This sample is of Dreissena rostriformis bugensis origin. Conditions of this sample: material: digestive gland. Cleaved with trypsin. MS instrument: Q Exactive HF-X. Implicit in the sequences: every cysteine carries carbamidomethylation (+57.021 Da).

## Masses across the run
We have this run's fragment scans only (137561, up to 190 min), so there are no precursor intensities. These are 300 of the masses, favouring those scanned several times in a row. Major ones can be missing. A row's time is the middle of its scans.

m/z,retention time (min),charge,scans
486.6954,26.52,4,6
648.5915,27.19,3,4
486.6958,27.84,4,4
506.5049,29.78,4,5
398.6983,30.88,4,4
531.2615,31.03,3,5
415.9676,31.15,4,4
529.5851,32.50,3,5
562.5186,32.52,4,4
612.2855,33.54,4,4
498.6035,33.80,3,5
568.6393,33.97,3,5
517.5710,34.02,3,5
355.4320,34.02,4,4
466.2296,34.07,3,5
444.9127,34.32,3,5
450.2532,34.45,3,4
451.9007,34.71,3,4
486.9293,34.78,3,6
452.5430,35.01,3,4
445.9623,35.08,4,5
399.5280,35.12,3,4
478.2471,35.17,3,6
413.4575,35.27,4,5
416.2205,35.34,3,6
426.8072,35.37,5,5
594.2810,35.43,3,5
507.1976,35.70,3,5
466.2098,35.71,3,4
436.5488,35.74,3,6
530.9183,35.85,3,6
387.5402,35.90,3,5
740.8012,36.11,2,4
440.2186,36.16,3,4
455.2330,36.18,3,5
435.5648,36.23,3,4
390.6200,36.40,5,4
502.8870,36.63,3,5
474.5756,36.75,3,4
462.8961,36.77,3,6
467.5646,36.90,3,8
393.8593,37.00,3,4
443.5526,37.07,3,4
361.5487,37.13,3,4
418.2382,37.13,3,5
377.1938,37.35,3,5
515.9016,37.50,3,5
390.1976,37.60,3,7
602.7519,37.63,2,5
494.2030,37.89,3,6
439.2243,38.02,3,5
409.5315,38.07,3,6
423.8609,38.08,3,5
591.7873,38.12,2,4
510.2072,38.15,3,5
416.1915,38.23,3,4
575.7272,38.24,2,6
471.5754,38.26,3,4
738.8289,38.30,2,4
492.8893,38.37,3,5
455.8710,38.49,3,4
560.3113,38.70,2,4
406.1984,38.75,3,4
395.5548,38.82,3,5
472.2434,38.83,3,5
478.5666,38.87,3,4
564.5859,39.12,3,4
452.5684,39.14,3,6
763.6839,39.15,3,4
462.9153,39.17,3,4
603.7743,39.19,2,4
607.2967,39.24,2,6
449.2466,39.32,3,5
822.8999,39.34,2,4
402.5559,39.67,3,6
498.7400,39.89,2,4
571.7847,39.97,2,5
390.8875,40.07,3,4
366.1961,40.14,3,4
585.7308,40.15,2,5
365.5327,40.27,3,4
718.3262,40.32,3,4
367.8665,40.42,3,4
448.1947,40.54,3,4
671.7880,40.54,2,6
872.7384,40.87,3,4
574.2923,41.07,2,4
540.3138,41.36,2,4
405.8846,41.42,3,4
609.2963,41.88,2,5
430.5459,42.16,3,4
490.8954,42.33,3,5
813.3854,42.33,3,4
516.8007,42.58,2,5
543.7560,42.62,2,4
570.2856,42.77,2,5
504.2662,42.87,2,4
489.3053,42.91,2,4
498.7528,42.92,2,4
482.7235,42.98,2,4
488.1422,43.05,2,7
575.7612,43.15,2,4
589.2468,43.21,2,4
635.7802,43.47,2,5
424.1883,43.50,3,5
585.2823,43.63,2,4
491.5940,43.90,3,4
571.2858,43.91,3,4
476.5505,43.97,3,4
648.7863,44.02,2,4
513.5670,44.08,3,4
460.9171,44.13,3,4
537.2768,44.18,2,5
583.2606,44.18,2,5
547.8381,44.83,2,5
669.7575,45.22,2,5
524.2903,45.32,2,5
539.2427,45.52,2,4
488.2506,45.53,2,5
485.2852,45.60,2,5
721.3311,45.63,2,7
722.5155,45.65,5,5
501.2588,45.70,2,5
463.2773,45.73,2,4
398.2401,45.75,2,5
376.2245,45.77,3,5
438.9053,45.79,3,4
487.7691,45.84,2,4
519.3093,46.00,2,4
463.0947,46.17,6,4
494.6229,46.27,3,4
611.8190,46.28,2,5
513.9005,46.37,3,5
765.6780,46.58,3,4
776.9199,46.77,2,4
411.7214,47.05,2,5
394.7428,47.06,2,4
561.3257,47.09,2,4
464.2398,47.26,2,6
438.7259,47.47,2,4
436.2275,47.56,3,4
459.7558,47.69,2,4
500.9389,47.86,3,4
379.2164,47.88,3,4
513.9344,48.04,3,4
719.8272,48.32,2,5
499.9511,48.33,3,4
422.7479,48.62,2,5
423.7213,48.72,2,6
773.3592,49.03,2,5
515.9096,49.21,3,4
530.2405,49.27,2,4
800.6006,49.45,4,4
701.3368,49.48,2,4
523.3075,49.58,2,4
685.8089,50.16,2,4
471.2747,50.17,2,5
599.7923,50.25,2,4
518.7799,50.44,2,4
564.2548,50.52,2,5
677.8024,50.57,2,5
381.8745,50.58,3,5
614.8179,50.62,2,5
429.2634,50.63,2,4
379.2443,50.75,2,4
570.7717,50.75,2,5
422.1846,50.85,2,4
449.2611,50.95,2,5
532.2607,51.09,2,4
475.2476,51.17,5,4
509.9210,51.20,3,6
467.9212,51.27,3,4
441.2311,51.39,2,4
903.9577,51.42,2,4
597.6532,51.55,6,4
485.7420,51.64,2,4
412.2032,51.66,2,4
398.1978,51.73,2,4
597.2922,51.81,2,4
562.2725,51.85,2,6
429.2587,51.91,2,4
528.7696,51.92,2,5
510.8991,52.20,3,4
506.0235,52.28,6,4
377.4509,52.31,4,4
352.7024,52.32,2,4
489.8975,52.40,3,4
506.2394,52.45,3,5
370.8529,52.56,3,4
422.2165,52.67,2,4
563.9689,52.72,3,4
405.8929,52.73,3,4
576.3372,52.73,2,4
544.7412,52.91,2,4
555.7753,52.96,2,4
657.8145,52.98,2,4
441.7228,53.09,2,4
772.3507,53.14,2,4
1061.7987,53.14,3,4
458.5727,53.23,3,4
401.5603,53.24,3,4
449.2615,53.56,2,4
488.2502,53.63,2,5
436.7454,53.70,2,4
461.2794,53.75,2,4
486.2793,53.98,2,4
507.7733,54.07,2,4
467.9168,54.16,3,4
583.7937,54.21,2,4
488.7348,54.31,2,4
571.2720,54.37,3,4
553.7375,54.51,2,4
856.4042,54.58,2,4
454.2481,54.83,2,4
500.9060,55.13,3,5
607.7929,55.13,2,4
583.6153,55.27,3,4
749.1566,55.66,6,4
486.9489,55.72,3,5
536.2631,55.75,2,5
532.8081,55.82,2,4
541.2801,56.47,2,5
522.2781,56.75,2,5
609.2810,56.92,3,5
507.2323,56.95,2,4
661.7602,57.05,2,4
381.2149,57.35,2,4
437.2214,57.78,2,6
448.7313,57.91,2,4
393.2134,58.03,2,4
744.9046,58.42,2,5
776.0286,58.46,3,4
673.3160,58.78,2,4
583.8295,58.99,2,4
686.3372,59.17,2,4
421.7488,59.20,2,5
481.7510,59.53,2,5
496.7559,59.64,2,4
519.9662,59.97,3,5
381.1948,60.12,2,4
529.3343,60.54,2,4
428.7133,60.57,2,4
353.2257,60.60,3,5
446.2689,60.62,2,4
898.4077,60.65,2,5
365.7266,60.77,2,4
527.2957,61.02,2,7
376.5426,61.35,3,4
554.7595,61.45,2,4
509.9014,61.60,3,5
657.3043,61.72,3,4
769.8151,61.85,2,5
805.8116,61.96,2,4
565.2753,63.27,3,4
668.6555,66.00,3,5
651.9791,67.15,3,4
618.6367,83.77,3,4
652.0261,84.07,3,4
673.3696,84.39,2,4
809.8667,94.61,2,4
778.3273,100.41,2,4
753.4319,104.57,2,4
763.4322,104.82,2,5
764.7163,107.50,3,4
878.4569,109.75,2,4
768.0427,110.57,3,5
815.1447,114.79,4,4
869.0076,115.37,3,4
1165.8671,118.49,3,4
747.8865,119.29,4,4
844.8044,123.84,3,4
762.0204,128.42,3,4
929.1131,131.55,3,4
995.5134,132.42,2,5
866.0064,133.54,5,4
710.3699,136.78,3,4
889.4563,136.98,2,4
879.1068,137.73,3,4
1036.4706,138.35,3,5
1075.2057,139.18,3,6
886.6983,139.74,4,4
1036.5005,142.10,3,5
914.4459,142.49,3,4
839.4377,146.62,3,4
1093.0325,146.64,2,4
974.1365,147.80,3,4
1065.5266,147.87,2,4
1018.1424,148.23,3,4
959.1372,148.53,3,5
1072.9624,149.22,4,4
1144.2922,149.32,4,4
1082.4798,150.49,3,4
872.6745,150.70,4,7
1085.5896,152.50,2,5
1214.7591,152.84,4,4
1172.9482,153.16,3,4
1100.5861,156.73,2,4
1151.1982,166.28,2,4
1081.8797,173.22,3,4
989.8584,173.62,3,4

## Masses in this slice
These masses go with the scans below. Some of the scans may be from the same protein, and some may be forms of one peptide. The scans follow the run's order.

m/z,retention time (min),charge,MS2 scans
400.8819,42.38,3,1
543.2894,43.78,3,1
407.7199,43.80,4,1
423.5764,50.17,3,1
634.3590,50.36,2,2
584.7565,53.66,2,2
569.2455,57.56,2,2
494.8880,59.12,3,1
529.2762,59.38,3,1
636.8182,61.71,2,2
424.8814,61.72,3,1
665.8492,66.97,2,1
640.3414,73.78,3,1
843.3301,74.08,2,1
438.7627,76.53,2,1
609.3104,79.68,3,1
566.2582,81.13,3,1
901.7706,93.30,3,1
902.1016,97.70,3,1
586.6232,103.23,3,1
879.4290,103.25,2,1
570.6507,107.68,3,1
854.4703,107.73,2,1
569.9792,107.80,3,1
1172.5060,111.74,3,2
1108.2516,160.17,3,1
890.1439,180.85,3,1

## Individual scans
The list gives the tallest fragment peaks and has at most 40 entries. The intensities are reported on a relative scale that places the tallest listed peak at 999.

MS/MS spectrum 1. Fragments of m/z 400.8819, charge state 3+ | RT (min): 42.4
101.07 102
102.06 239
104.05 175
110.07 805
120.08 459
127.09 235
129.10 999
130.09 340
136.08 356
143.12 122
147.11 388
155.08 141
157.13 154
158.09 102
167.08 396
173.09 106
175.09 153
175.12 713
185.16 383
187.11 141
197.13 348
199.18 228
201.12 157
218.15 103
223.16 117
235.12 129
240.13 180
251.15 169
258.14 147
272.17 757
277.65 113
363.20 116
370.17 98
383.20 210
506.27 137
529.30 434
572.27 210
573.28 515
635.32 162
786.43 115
Peptide call: HLAIMPHPER
Posterior probability: 90%
Peak annotations: 175.12 is y1, 635.32 is y5, 251.15 is b2, 158.09 is y1-NH3, 383.20 is y3-H2O, 223.16 is a2, 102.06 is immonium E, 104.05 is immonium M, 110.07 is immonium H

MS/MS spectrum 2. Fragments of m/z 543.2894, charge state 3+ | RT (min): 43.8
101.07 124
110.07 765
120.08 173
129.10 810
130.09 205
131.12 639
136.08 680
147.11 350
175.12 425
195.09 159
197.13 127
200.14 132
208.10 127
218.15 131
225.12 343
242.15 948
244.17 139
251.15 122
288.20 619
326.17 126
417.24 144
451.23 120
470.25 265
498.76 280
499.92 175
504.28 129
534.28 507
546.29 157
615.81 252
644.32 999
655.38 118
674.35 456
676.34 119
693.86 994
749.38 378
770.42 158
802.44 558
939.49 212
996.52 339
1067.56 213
Peptide call: LQVGYAGHKQEELR
Posterior probability: 99%
Peak annotations: 175.12 is y1, 288.20 is y2, 417.24 is y3, 546.29 is y4, 674.35 is y5, 802.44 is y6, 939.49 is y7, 470.25 is y7^2, 996.52 is y8, 498.76 is y8^2, 1067.56 is y9, 534.28 is y9^2, 615.81 is y10^2, 644.32 is y11^2, 693.86 is y12^2, 242.15 is b2, 749.38 is y13-NH3^2, 225.12 is b2-NH3, 195.09 is internal GH, 101.07 is immonium Q, 110.07 is immonium H, 136.08 is immonium Y

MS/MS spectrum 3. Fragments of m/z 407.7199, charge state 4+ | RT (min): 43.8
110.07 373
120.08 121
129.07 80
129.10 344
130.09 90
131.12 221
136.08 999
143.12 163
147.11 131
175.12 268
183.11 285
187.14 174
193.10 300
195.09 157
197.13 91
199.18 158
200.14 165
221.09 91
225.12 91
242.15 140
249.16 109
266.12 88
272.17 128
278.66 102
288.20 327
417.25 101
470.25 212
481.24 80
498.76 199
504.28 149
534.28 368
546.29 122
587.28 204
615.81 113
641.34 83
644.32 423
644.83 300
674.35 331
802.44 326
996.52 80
Same neutral mass as scan 2, at another charge and at about the same time. The peaks in common include that scan's y4, y5, y6, y7^2, y8, y8^2, y9^2 and y10^2.
Peptide call: LQVGYAGHKQEELR
Posterior probability: 99%
Peak annotations: 175.12 is y1, 288.20 is y2, 417.25 is y3, 546.29 is y4, 674.35 is y5, 802.44 is y6, 470.25 is y7^2, 996.52 is y8, 498.76 is y8^2, 534.28 is y9^2, 615.81 is y10^2, 242.15 is b2, 225.12 is b2-NH3, 129.07 is internal AG, 193.10 is internal GY-CO, 195.09 is internal GH, 221.09 is internal GY, 266.12 is internal AGH, 110.07 is immonium H, 136.08 is immonium Y

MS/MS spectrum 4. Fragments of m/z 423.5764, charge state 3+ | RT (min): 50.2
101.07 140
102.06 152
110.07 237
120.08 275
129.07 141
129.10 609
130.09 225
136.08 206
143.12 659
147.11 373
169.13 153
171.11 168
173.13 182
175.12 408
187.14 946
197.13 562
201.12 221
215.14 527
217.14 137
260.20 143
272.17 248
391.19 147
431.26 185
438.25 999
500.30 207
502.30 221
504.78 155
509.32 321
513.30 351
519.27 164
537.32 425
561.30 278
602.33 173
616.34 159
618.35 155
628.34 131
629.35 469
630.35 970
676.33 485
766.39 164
Peptide call: EIGRVPNAGNLK with an M+1 precursor
Posterior probability: 99%
Peak annotations: 147.11 is y1, 260.20 is y2, 431.26 is y4, 502.30 is y5, 616.34 is y6, 513.30 is y10^2, 129.10 is y1-H2O, 130.09 is y1-NH3, 504.78 is y10-NH3^2, 438.25 is b4-H2O, 537.32 is b5-H2O, 102.06 is a1, 215.14 is a2

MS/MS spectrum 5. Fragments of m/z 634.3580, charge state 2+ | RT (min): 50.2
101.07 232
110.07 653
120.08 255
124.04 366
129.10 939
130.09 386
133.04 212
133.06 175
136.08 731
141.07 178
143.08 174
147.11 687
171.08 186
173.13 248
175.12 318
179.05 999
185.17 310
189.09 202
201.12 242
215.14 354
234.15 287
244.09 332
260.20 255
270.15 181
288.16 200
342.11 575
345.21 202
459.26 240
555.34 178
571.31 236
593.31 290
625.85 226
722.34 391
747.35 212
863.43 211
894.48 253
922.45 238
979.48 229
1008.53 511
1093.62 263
Peptide call: EIGRVPNAGNLK
Posterior probability: 90%
Peak annotations: 147.11 is y1, 260.20 is y2, 555.34 is b5, 894.48 is b9, 1008.53 is b10, 129.10 is y1-H2O, 130.09 is y1-NH3, 215.14 is a2, 625.85 is parent-NH3^2

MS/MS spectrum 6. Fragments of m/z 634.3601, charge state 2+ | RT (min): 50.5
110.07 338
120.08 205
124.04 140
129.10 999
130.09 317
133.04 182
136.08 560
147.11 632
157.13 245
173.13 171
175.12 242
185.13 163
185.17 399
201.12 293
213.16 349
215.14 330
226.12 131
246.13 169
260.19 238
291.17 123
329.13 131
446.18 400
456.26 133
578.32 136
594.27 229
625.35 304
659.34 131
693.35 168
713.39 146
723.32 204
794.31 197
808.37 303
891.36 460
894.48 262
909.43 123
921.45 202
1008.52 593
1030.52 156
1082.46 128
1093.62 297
Same precursor as scan 5 and at about the same time. Recurring here: that scan's b9, b10, y1 and y2.
Peptide call: EIGRVPNAGNLK
Posterior probability: 90%
Peak annotations: 147.11 is y1, 260.19 is y2, 713.39 is y7, 456.26 is b4, 894.48 is b9, 1008.52 is b10, 129.10 is y1-H2O, 130.09 is y1-NH3, 215.14 is a2, 625.35 is parent-H2O^2

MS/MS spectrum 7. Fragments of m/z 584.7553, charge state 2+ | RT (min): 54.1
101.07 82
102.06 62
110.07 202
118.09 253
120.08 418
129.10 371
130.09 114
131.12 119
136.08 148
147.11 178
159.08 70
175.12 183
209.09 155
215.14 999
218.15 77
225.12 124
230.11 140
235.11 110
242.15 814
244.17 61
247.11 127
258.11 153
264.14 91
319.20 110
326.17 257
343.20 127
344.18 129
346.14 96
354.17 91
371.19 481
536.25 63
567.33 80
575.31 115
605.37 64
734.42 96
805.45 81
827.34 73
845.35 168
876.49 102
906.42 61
Peptide call: DFNQQMTER
Posterior probability: 55%
Peak annotations: 175.12 is y1, 536.25 is y4, 906.42 is y7, 235.11 is a2, 101.07 is immonium Q, 102.06 is immonium E, 120.08 is immonium F

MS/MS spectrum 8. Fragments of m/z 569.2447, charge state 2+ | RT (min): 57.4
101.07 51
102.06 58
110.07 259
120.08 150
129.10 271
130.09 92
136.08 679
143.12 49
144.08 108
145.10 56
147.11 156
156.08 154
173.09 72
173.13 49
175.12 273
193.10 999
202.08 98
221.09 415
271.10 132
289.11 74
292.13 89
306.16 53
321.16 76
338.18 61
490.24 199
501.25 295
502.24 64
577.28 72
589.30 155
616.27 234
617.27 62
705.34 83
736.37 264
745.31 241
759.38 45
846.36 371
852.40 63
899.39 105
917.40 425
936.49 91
Peptide call: GYATEDYYR
Posterior probability: 99%
Peak annotations: 175.12 is y1, 338.18 is y2, 501.25 is y3, 616.27 is y4, 745.31 is y5, 846.36 is y6, 917.40 is y7, 221.09 is b2, 292.13 is b3, 321.16 is y2-NH3, 899.39 is y7-H2O, 193.10 is a2, 145.10 is internal AT-CO, 173.09 is internal AT, 102.06 is immonium E, 136.08 is immonium Y
Probably co-isolated: SNSLFVGGNSR, 2+, precursor 569.29. Ions: 202.08 is b2, 289.11 is b3, 490.24 is y5, 589.30 is y6, 736.37 is y7, 936.49 is y9

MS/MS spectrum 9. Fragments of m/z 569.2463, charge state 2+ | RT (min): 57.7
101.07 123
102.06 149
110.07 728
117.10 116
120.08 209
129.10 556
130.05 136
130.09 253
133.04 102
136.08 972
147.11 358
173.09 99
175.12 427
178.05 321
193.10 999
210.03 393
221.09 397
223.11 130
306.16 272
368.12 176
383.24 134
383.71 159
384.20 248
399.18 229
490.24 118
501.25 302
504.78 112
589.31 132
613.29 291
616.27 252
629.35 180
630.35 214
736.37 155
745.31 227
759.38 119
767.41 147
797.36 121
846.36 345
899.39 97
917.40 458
The same precursor as scan 8 and at about the same time. The peaks in common include scan 8's b2, y1, y3, y4, y5, y6 and y7.
Peptide call: GYATEDYYR
Posterior probability: 99%
Peak annotations: 175.12 is y1, 501.25 is y3, 616.27 is y4, 745.31 is y5, 846.36 is y6, 917.40 is y7, 221.09 is b2, 899.39 is y7-H2O, 193.10 is a2, 173.09 is internal AT, 102.06 is immonium E, 136.08 is immonium Y

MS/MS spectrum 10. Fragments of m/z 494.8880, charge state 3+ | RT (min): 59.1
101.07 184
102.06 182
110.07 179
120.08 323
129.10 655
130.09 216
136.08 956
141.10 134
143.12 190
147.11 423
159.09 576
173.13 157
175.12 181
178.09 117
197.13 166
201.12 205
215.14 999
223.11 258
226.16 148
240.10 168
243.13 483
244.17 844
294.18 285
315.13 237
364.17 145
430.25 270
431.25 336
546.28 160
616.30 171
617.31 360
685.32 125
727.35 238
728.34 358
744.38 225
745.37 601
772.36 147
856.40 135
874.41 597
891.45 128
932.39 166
Peptide call: YSLWCSTEHGNK with an M+1 precursor
Posterior probability: 85%
Peak annotations: 147.11 is y1, 685.32 is y6, 772.36 is y7, 932.39 is y8, 129.10 is y1-H2O, 130.09 is y1-NH3, 223.11 is a2, 102.06 is immonium E, 110.07 is immonium H, 136.08 is immonium Y, 159.09 is immonium W

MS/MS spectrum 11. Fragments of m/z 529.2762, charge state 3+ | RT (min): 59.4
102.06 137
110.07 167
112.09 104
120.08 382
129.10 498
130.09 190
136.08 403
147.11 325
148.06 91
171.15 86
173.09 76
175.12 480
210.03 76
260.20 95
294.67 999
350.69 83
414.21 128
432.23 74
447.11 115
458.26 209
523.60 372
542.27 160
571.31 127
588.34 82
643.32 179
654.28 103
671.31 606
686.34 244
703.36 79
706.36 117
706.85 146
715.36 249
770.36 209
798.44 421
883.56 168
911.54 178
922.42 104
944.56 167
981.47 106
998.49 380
Peptide call: RQEQEVLDAWRR
Posterior probability: 99%
Peak annotations: 175.12 is y1, 588.34 is y4, 294.67 is y4^2, 703.36 is y5, 458.26 is y7^2, 715.36 is y11^2, 414.21 is b3, 542.27 is b4, 671.31 is b5, 998.49 is b8, 706.36 is b11^2, 571.31 is y4-NH3, 686.34 is y5-NH3, 798.44 is y6-H2O, 706.85 is y11-NH3^2, 654.28 is b5-NH3, 981.47 is b8-NH3, 523.60 is parent-NH3^3, 102.06 is immonium E, 112.09 is immonium R-NH3

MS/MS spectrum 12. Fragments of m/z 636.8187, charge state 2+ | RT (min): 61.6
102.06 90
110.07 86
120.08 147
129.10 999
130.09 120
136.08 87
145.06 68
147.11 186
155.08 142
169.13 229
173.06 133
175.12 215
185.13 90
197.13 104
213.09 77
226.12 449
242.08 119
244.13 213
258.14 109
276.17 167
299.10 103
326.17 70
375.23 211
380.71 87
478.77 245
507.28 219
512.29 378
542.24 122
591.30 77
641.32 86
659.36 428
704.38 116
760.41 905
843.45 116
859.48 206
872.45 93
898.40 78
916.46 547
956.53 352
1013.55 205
Peptide call: DGSGPVTFHVTR
Posterior probability: 99%
Peak annotations: 175.12 is y1, 276.17 is y2, 375.23 is y3, 512.29 is y4, 659.36 is y5, 760.41 is y6, 380.71 is y6^2, 859.48 is y7, 956.53 is y8, 478.77 is y8^2, 1013.55 is y9, 507.28 is y9^2, 173.06 is b2, 898.40 is b9, 242.08 is b3-H2O, 299.10 is b4-H2O, 145.06 is a2, 155.08 is internal GP, 169.13 is internal PV-CO, 197.13 is internal PV, 110.07 is immonium H, 120.08 is immonium F

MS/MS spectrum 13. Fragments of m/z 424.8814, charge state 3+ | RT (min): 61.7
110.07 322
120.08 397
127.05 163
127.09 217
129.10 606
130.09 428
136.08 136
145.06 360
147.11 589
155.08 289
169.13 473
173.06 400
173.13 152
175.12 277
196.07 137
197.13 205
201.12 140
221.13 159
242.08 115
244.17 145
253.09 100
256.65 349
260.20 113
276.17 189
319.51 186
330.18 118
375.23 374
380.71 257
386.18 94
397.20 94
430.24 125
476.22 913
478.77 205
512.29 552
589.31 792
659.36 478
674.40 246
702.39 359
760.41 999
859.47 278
Same neutral mass as scan 12, in a different charge state and at about the same time. The peaks in common include that scan's y2, y3, y4, y5, y6, y6^2, y7 and y8^2.
Peptide call: DGSGPVTFHVTR
Posterior probability: 99%
Peak annotations: 175.12 is y1, 276.17 is y2, 375.23 is y3, 512.29 is y4, 256.65 is y4^2, 659.36 is y5, 330.18 is y5^2, 760.41 is y6, 380.71 is y6^2, 859.47 is y7, 430.24 is y7^2, 478.77 is y8^2, 173.06 is b2, 242.08 is b3-H2O, 145.06 is a2, 127.09 is internal GP-CO, 155.08 is internal GP, 169.13 is internal PV-CO, 173.13 is internal VT-CO, 197.13 is internal PV, 201.12 is internal VT, 386.18 is internal TFH, 110.07 is immonium H, 120.08 is immonium F

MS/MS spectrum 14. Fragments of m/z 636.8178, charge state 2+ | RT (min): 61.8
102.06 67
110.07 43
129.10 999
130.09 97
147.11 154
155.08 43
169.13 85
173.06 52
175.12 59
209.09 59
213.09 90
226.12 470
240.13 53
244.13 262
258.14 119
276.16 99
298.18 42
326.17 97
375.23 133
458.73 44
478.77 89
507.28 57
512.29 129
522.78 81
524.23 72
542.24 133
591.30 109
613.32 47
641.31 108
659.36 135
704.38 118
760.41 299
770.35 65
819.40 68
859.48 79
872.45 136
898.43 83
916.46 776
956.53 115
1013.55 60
Same neutral mass as scan 13, in a different charge state and at about the same time. The peaks in common include that scan's b2, y1, y4, y5, y6, y7 and y8^2.
Peptide call: DGSGPVTFHVTR
Posterior probability: 99%
Peak annotations: 175.12 is y1, 512.29 is y4, 659.36 is y5, 760.41 is y6, 859.48 is y7, 956.53 is y8, 478.77 is y8^2, 1013.55 is y9, 507.28 is y9^2, 173.06 is b2, 110.07 is immonium H

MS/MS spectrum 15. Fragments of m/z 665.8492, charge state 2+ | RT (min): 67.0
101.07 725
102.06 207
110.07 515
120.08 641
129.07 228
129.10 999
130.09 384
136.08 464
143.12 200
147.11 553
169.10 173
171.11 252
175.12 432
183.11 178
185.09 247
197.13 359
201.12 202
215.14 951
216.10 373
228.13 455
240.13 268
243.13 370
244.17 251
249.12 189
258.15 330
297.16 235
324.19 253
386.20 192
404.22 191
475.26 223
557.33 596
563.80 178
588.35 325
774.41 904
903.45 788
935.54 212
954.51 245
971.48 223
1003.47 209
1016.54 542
Peptide call: VSQLEGELAQTR
Posterior probability: 99%
Peak annotations: 175.12 is y1, 404.22 is y3, 475.26 is y4, 588.35 is y5, 774.41 is y7, 903.45 is y8, 1016.54 is y9, 563.80 is y10-H2O^2, 169.10 is b2-H2O, 297.16 is b3-H2O, 101.07 is immonium Q, 102.06 is immonium E

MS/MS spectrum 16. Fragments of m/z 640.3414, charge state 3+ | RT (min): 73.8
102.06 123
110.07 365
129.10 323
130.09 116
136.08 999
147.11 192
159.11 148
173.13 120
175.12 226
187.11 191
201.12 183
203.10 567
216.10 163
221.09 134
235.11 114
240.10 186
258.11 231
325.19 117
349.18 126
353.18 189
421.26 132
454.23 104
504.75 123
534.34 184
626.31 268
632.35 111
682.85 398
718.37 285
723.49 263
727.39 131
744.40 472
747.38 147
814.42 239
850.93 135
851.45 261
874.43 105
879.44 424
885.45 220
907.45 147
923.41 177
Peptide call: EQIIAPITDSPKPPPCR
Posterior probability: 90%
Peak annotations: 175.12 is y1, 626.31 is y5, 851.45 is y7, 682.85 is y12^2, 718.37 is y13^2, 258.11 is b2, 744.40 is b14^2, 240.10 is b2-H2O, 353.18 is b3-H2O, 102.06 is a1

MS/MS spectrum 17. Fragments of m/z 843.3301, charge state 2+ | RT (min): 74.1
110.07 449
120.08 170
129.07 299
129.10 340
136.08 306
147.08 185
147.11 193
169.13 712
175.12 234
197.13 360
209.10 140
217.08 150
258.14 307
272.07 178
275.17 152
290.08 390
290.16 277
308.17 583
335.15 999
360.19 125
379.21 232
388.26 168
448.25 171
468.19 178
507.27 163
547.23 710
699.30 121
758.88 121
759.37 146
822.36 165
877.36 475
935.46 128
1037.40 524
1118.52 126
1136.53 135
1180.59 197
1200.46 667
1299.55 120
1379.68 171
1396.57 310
Peptide call: ECPVYCGCIPDCR
Posterior probability: 99%
Peak annotations: 175.12 is y1, 335.15 is y2, 547.23 is y4, 877.36 is y7, 1037.40 is y8, 1200.46 is y9, 1396.57 is y11, 290.08 is b2, 272.07 is b2-H2O, 468.19 is b4-H2O, 169.13 is internal PV-CO, 197.13 is internal PV, 360.19 is internal PVY, 136.08 is immonium Y
Probably co-isolated: GLHAQAEDINSYLQK, 2+, precursor 843.93. Ions: 147.11 is y1, 275.17 is y2, 308.17 is b3, 379.21 is b4, 388.26 is y3, 935.46 is b9, 1136.53 is b11, 1379.68 is y12

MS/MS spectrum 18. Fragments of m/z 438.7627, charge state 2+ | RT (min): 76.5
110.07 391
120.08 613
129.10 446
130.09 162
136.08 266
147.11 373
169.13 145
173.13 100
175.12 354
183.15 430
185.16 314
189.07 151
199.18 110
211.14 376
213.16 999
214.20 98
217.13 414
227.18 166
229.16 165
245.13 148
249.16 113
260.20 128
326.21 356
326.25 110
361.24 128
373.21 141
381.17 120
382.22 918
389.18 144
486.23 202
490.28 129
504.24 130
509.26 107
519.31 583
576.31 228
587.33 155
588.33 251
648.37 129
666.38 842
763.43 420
Peptide call: LPFSATIK
Posterior probability: 99%
Peak annotations: 147.11 is y1, 260.20 is y2, 361.24 is y3, 519.31 is y5, 666.38 is y6, 763.43 is y7, 382.22 is y7^2, 211.14 is b2, 129.10 is y1-H2O, 130.09 is y1-NH3, 648.37 is y6-H2O, 373.21 is y7-H2O^2, 183.15 is a2, 217.13 is internal PF-CO, 245.13 is internal PF, 504.24 is internal PFSAT, 120.08 is immonium F

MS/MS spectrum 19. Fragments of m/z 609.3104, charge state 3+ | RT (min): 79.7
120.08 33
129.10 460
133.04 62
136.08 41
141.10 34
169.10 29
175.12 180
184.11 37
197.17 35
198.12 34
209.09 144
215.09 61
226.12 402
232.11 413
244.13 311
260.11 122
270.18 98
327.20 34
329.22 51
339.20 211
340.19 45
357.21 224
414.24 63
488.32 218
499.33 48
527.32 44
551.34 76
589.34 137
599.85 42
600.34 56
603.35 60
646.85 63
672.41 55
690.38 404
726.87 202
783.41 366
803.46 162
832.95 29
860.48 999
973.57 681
Peptide call: CVICDSYVRPSTLVR with an M+1 precursor
Posterior probability: 99%
Peak annotations: 175.12 is y1, 488.32 is y4, 672.41 is y6, 589.34 is y10^2, 646.85 is y11^2, 726.87 is y12^2, 783.41 is y13^2, 832.95 is y14^2, 260.11 is b2, 133.04 is a1, 232.11 is a2, 136.08 is immonium Y

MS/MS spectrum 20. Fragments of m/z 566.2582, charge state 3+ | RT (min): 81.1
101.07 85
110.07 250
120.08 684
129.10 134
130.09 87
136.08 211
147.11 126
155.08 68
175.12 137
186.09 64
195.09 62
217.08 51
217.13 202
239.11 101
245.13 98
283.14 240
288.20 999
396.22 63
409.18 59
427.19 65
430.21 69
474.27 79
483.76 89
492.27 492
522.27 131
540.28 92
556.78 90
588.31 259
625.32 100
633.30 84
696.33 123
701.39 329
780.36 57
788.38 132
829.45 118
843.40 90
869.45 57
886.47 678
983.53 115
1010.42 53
Peptide call: HTTSIFDDFGHYEK
Posterior probability: 99%
Peak annotations: 147.11 is y1, 633.30 is y5, 780.36 is y6, 1010.42 is y8, 239.11 is b2, 427.19 is b4, 540.28 is b5, 129.10 is y1-H2O, 130.09 is y1-NH3, 409.18 is b4-H2O, 522.27 is b5-H2O, 110.07 is immonium H, 120.08 is immonium F, 136.08 is immonium Y
Probably co-isolated: FPGQLNADLR, 2+, precursor 565.80. Ions: 175.12 is y1, 245.13 is b2, 288.20 is y2, 474.27 is y4, 588.31 is y5, 701.39 is y6, 829.45 is y7, 843.40 is b8, 886.47 is y8, 983.53 is y9

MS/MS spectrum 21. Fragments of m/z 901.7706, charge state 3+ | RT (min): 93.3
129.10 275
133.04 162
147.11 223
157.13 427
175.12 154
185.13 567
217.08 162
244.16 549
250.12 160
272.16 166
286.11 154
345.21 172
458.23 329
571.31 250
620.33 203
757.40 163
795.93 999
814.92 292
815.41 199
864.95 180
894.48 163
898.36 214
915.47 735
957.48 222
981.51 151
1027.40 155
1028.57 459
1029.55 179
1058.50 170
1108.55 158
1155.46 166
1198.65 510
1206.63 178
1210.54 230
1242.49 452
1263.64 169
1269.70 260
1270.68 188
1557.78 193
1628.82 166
Peptide call: LASSETSNGEVAGCAAGLLGTHQFTPK
Posterior probability: 99%
Peak annotations: 147.11 is y1, 244.16 is y2, 345.21 is y3, 620.33 is y5, 757.40 is y6, 915.47 is y8, 1028.57 is y9, 1198.65 is y11, 1269.70 is y12, 1557.78 is y15, 1628.82 is y16, 814.92 is y16^2, 957.48 is y19^2, 1108.55 is y22^2, 185.13 is b2, 272.16 is b3, 129.10 is y1-H2O, 157.13 is a2, 217.08 is internal SE, 133.04 is immonium C(cam)

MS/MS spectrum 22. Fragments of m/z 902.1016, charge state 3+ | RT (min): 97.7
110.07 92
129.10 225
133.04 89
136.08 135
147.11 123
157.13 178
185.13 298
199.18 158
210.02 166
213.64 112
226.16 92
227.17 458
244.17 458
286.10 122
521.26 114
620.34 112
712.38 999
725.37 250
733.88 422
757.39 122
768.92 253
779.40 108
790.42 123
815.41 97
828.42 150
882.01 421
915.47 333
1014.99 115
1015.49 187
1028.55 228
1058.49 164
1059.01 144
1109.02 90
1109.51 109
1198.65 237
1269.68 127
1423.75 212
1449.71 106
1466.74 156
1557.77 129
Relative to scan 21, this peptide measures about 0.99 Da heavier. Recurring here: that scan's y2, y5, y6, y8, y9, y11, y12 and y15. Moved by the same mass, divided by the ion's charge: that scan's y22^2 to 1109.02.
Peptide call: LASSETSN(+0.98)GEVAGCAAGLLGTHQFTPK
Posterior probability: 70%
Peak annotations: 147.11 is y1, 244.17 is y2, 620.34 is y5, 757.39 is y6, 915.47 is y8, 1028.55 is y9, 1198.65 is y11, 1269.68 is y12, 1557.77 is y15, 779.40 is y15^2, 1014.99 is y20^2, 1058.49 is y21^2, 1109.02 is y22^2, 185.13 is b2, 129.10 is y1-H2O, 226.16 is y2-H2O, 157.13 is a2, 110.07 is immonium H, 133.04 is immonium C(cam), 1015.49 is y20^2 isotope

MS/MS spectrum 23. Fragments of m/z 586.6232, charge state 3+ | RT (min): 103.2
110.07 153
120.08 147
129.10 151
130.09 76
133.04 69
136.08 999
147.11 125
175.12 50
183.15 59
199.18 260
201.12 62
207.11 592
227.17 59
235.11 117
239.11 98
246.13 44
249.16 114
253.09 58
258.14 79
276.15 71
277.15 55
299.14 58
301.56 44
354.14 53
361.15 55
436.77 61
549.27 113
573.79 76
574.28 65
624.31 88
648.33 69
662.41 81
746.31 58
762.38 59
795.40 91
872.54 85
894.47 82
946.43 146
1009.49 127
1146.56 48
Peptide call: AYYLTHDVFVCLEK
Posterior probability: 99%
Peak annotations: 147.11 is y1, 276.15 is y2, 549.27 is y4, 648.33 is y5, 795.40 is y6, 894.47 is y7, 1009.49 is y8, 1146.56 is y9, 573.79 is y9^2, 624.31 is y10^2, 762.38 is y12^2, 235.11 is b2, 129.10 is y1-H2O, 130.09 is y1-NH3, 258.14 is y2-H2O, 207.11 is a2, 239.11 is internal TH, 249.16 is internal YL-CO, 253.09 is internal HD, 277.15 is internal YL, 354.14 is internal THD, 110.07 is immonium H, 120.08 is immonium F, 133.04 is immonium C(cam), 136.08 is immonium Y

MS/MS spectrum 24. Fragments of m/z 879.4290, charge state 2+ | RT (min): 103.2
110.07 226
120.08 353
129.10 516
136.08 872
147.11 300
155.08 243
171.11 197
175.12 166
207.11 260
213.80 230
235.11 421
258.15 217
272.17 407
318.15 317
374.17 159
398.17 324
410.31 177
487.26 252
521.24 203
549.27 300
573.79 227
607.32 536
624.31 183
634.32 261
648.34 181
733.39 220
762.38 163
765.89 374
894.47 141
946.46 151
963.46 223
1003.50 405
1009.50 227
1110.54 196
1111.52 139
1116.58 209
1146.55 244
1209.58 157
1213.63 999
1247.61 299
Same neutral mass as scan 23, at another charge and at about the same time. Shared peaks include scan 23's y4, y5, y7, y8, y9, y9^2, y10^2 and y12^2.
Peptide call: AYYLTHDVFVCLEK
Posterior probability: 99%
Peak annotations: 147.11 is y1, 549.27 is y4, 648.34 is y5, 894.47 is y7, 1009.50 is y8, 1146.55 is y9, 573.79 is y9^2, 1247.61 is y10, 624.31 is y10^2, 762.38 is y12^2, 235.11 is b2, 398.17 is b3, 963.46 is b8, 1110.54 is b9, 1209.58 is b10, 129.10 is y1-H2O, 258.15 is y2-H2O, 207.11 is a2, 110.07 is immonium H, 120.08 is immonium F, 136.08 is immonium Y

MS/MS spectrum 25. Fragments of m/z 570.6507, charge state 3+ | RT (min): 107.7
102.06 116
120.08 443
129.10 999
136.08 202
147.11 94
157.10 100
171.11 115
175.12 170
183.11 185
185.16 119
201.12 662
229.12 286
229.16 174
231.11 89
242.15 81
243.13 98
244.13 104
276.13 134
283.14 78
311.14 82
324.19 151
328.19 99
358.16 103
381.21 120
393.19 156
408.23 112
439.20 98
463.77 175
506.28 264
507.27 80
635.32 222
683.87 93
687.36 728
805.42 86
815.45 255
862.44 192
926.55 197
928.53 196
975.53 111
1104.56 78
Peptide call: EVLGAFYIKPNFPGR with an M+2 precursor
Posterior probability: 90%
Peak annotations: 175.12 is y1, 687.36 is y6, 815.45 is y7, 408.23 is y7^2, 928.53 is y8, 683.87 is y12^2, 229.12 is b2, 324.19 is b3-H2O, 381.21 is b4-H2O, 102.06 is a1, 201.12 is a2, 171.11 is internal LG, 242.15 is internal LGA, 276.13 is internal GAF, 283.14 is internal FY-CO, 311.14 is internal FY, 439.20 is internal GAFY, 120.08 is immonium F, 136.08 is immonium Y

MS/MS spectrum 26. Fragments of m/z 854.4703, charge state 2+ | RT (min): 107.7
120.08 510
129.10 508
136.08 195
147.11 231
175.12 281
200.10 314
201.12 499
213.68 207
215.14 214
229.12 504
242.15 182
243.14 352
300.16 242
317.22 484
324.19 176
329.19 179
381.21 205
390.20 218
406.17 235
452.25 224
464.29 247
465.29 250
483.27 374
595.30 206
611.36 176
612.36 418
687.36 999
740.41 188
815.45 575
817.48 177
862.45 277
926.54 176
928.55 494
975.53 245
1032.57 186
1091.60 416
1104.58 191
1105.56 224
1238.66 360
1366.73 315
Peptide call: EVLGAFYIKPNFPGR
Posterior probability: 90%
Peak annotations: 175.12 is y1, 329.19 is y3, 687.36 is y6, 815.45 is y7, 928.55 is y8, 1091.60 is y9, 1238.66 is y10, 1366.73 is y12, 740.41 is y13^2, 229.12 is b2, 324.19 is b3-H2O, 381.21 is b4-H2O, 452.25 is b5-H2O, 201.12 is a2, 242.15 is internal LGA, 120.08 is immonium F, 136.08 is immonium Y

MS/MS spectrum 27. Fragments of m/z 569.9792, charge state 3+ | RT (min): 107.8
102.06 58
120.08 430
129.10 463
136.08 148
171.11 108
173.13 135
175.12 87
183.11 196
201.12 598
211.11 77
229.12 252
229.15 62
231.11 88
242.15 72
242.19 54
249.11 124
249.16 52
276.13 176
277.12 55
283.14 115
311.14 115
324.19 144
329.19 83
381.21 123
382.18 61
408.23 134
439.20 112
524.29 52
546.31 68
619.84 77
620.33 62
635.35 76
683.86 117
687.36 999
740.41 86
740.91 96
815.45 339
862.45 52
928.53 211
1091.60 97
The same neutral mass as scan 26, at another charge and at about the same time. Shared peaks include that scan's b2, y1, y3, y6, y7, y8, y9 and y13^2.
Peptide call: EVLGAFYIKPNFPGR
Posterior probability: 99%
Peak annotations: 175.12 is y1, 329.19 is y3, 687.36 is y6, 815.45 is y7, 408.23 is y7^2, 928.53 is y8, 1091.60 is y9, 546.31 is y9^2, 619.84 is y10^2, 683.86 is y12^2, 740.41 is y13^2, 229.12 is b2, 211.11 is b2-H2O, 324.19 is b3-H2O, 381.21 is b4-H2O, 102.06 is a1, 201.12 is a2, 171.11 is internal LG, 242.15 is internal LGA, 242.19 is internal IK, 276.13 is internal GAF, 283.14 is internal FY-CO, 311.14 is internal FY, 382.18 is internal AFY, 439.20 is internal GAFY, 120.08 is immonium F, 136.08 is immonium Y, 740.91 is y13^2 isotope

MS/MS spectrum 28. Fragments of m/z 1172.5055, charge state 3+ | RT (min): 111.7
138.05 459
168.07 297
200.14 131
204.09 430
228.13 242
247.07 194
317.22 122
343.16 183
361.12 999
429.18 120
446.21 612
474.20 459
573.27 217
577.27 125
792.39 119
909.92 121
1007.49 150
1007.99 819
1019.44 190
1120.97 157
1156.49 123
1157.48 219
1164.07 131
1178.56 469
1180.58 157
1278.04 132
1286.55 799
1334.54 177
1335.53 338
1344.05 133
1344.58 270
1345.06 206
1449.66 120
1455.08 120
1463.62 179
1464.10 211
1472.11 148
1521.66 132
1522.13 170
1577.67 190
Peptide call: unidentified

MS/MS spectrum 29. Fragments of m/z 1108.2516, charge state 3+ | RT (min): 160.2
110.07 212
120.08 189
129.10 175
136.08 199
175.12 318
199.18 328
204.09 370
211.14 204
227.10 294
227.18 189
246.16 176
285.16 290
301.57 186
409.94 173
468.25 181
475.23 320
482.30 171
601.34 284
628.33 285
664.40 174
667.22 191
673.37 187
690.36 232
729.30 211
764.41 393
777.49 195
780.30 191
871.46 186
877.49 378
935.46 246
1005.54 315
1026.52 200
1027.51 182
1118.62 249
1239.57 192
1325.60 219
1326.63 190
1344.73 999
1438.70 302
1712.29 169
Peptide call: LGTPLLSLPANGPIETGEDTPELQIYNLQAR with an M+2 precursor
Posterior probability: 70%
Could also be: LGTPLLSLPAN(+0.98)GPIETGEDTPELQIYNLQAR with an M+1 precursor, probability 20%
Peak annotations for the leading candidate: 175.12 is y1, 246.16 is y2, 601.34 is y5, 764.41 is y6, 877.49 is y7, 1118.62 is y9, 1344.73 is y11, 482.30 is b5, 664.40 is b7-H2O, 777.49 is b8-H2O, 468.25 is internal PELQ, 136.08 is immonium Y

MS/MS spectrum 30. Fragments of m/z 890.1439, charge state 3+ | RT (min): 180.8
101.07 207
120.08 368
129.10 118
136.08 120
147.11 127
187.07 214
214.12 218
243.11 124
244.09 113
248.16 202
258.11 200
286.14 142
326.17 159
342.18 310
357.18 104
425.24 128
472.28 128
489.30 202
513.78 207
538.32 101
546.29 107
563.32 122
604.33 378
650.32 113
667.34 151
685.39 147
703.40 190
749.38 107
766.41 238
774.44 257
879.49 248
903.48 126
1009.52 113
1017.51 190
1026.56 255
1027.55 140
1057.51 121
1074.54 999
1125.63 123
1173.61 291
Peptide call: VNQPDLVLFVGEALVGNEAVDQLTK
Posterior probability: 99%
Peak annotations: 147.11 is y1, 248.16 is y2, 489.30 is y4, 604.33 is y5, 703.40 is y6, 774.44 is y7, 903.48 is y8, 1017.51 is y9, 1074.54 is y10, 1173.61 is y11, 214.12 is b2, 342.18 is b3, 667.34 is b6, 766.41 is b7, 879.49 is b8, 1026.56 is b9, 1125.63 is b10, 129.10 is y1-H2O, 472.28 is y4-NH3, 685.39 is y6-H2O, 1057.51 is y10-NH3, 650.32 is b6-NH3, 749.38 is b7-NH3, 187.07 is internal GE, 243.11 is internal NQ, 244.09 is internal NE, 258.11 is internal GEA, 286.14 is internal VGE, 326.17 is internal PDL, 357.18 is internal DQL, 425.24 is internal PDLV, 538.32 is internal PDLVL, 101.07 is immonium Q, 120.08 is immonium F

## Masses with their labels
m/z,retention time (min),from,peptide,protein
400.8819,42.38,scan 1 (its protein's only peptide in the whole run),HLAIMPHPER,phosphoribosylformylglycinamidine synthase (A0A9D4HFS2) (rests on one peptide)
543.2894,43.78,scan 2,LQVGYAGHKQEELR,Uncharacterized protein (A0A9D4R7D9)
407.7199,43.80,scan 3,LQVGYAGHKQEELR,Uncharacterized protein (A0A9D4R7D9)
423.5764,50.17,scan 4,EIGRVPNAGNLK with an M+1 precursor,N-acetyltransferase domain-containing protein (A0A9D4JRU4)
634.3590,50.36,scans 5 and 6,EIGRVPNAGNLK,N-acetyltransferase domain-containing protein (A0A9D4JRU4)
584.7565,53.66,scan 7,DFNQQMTER (uncertain),"Golgin subfamily A member 4 (A0A9D4NJ86), if the peptide is right"
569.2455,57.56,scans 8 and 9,GYATEDYYR,YTH domain-containing protein (A0A9D4DRH0)
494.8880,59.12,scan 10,YSLWCSTEHGNK with an M+1 precursor,YTH domain-containing protein (A0A9D4DRH0)
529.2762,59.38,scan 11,RQEQEVLDAWRR,Uncharacterized protein (A0A9D4R7D9)
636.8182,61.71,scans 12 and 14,DGSGPVTFHVTR,Dipeptidyl peptidase 3 (A0A9D4QVA4)
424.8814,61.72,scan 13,DGSGPVTFHVTR,Dipeptidyl peptidase 3 (A0A9D4QVA4)
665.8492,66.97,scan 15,VSQLEGELAQTR,Golgin subfamily A member 4 (A0A9D4NJ86)
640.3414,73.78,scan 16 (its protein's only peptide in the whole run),EQIIAPITDSPKPPPCR,6-phosphogluconolactonase (A0A9D4FBM3) (rests on one peptide)
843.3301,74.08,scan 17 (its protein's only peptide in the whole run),ECPVYCGCIPDCR,Uncharacterized protein (A0A9D4JCK6) (rests on one peptide)
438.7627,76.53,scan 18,LPFSATIK,N-acetyltransferase domain-containing protein (A0A9D4JRU4)
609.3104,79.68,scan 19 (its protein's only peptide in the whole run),CVICDSYVRPSTLVR with an M+1 precursor,PHD finger-like domain-containing protein 5A (A0A9D4DEV6) (rests on one peptide)
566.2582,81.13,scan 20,HTTSIFDDFGHYEK,YTH domain-containing protein (A0A9D4DRH0)
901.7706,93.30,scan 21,LASSETSNGEVAGCAAGLLGTHQFTPK,Dipeptidyl peptidase 3 (A0A9D4QVA4)
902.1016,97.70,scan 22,LASSETSN(+0.98)GEVAGCAAGLLGTHQFTPK (uncertain),"Dipeptidyl peptidase 3 (A0A9D4QVA4), if the peptide is right"
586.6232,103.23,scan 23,AYYLTHDVFVCLEK,N-acetyltransferase domain-containing protein (A0A9D4JRU4)
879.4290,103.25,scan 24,AYYLTHDVFVCLEK,N-acetyltransferase domain-containing protein (A0A9D4JRU4)
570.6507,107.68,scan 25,EVLGAFYIKPNFPGR with an M+2 precursor,N-acetyltransferase domain-containing protein (A0A9D4JRU4)
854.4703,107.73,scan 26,EVLGAFYIKPNFPGR,N-acetyltransferase domain-containing protein (A0A9D4JRU4)
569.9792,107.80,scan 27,EVLGAFYIKPNFPGR,N-acetyltransferase domain-containing protein (A0A9D4JRU4)
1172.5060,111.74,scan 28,unassigned,-
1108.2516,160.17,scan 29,LGTPLLSLPANGPIETGEDTPELQIYNLQAR with an M+2 precursor (uncertain),Golgin subfamily A member 4 (A0A9D4NJ86)
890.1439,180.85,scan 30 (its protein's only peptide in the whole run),VNQPDLVLFVGEALVGNEAVDQLTK,SRP54-type proteins GTP-binding domain-containing protein (A0A9D4BFG5) (rests on one peptide)

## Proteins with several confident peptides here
- Scans 2, 3 and 11: 2 peptides of Uncharacterized protein (DPMN_099605, A0A9D4R7D9, Dreissena polymorpha). These scans cover residues 13-38 of its 84 residues.
- Scans 4, 5, 6, 18, 23, 24, 25, 26 and 27: 4 peptides of N-acetyltransferase domain-containing protein (DPMN_120169, A0A9D4JRU4, Dreissena polymorpha). These scans cover residues 17-24, 70-83, 87-101 and 164-175 of its 191 residues.
- Scans 8, 9, 10 and 20: 3 peptides of YTH domain-containing protein (DPMN_187393, A0A9D4DRH0, Dreissena polymorpha). These scans cover residues 150-158, 394-405 and 514-527 of its 555 residues.
- Scans 12, 13, 14 and 21: 2 peptides of Dipeptidyl peptidase 3 (DPMN_086530, A0A9D4QVA4, Dreissena polymorpha). These scans cover residues 236-274 of its 459 residues. Scan 22 may belong here too.
- Scans 15 and 29: 2 peptides of Golgin subfamily A member 4 (DPMN_018856, A0A9D4NJ86, Dreissena polymorpha). These scans cover residues 2363-2405 of its 2453 residues. Scan 7 may belong here too.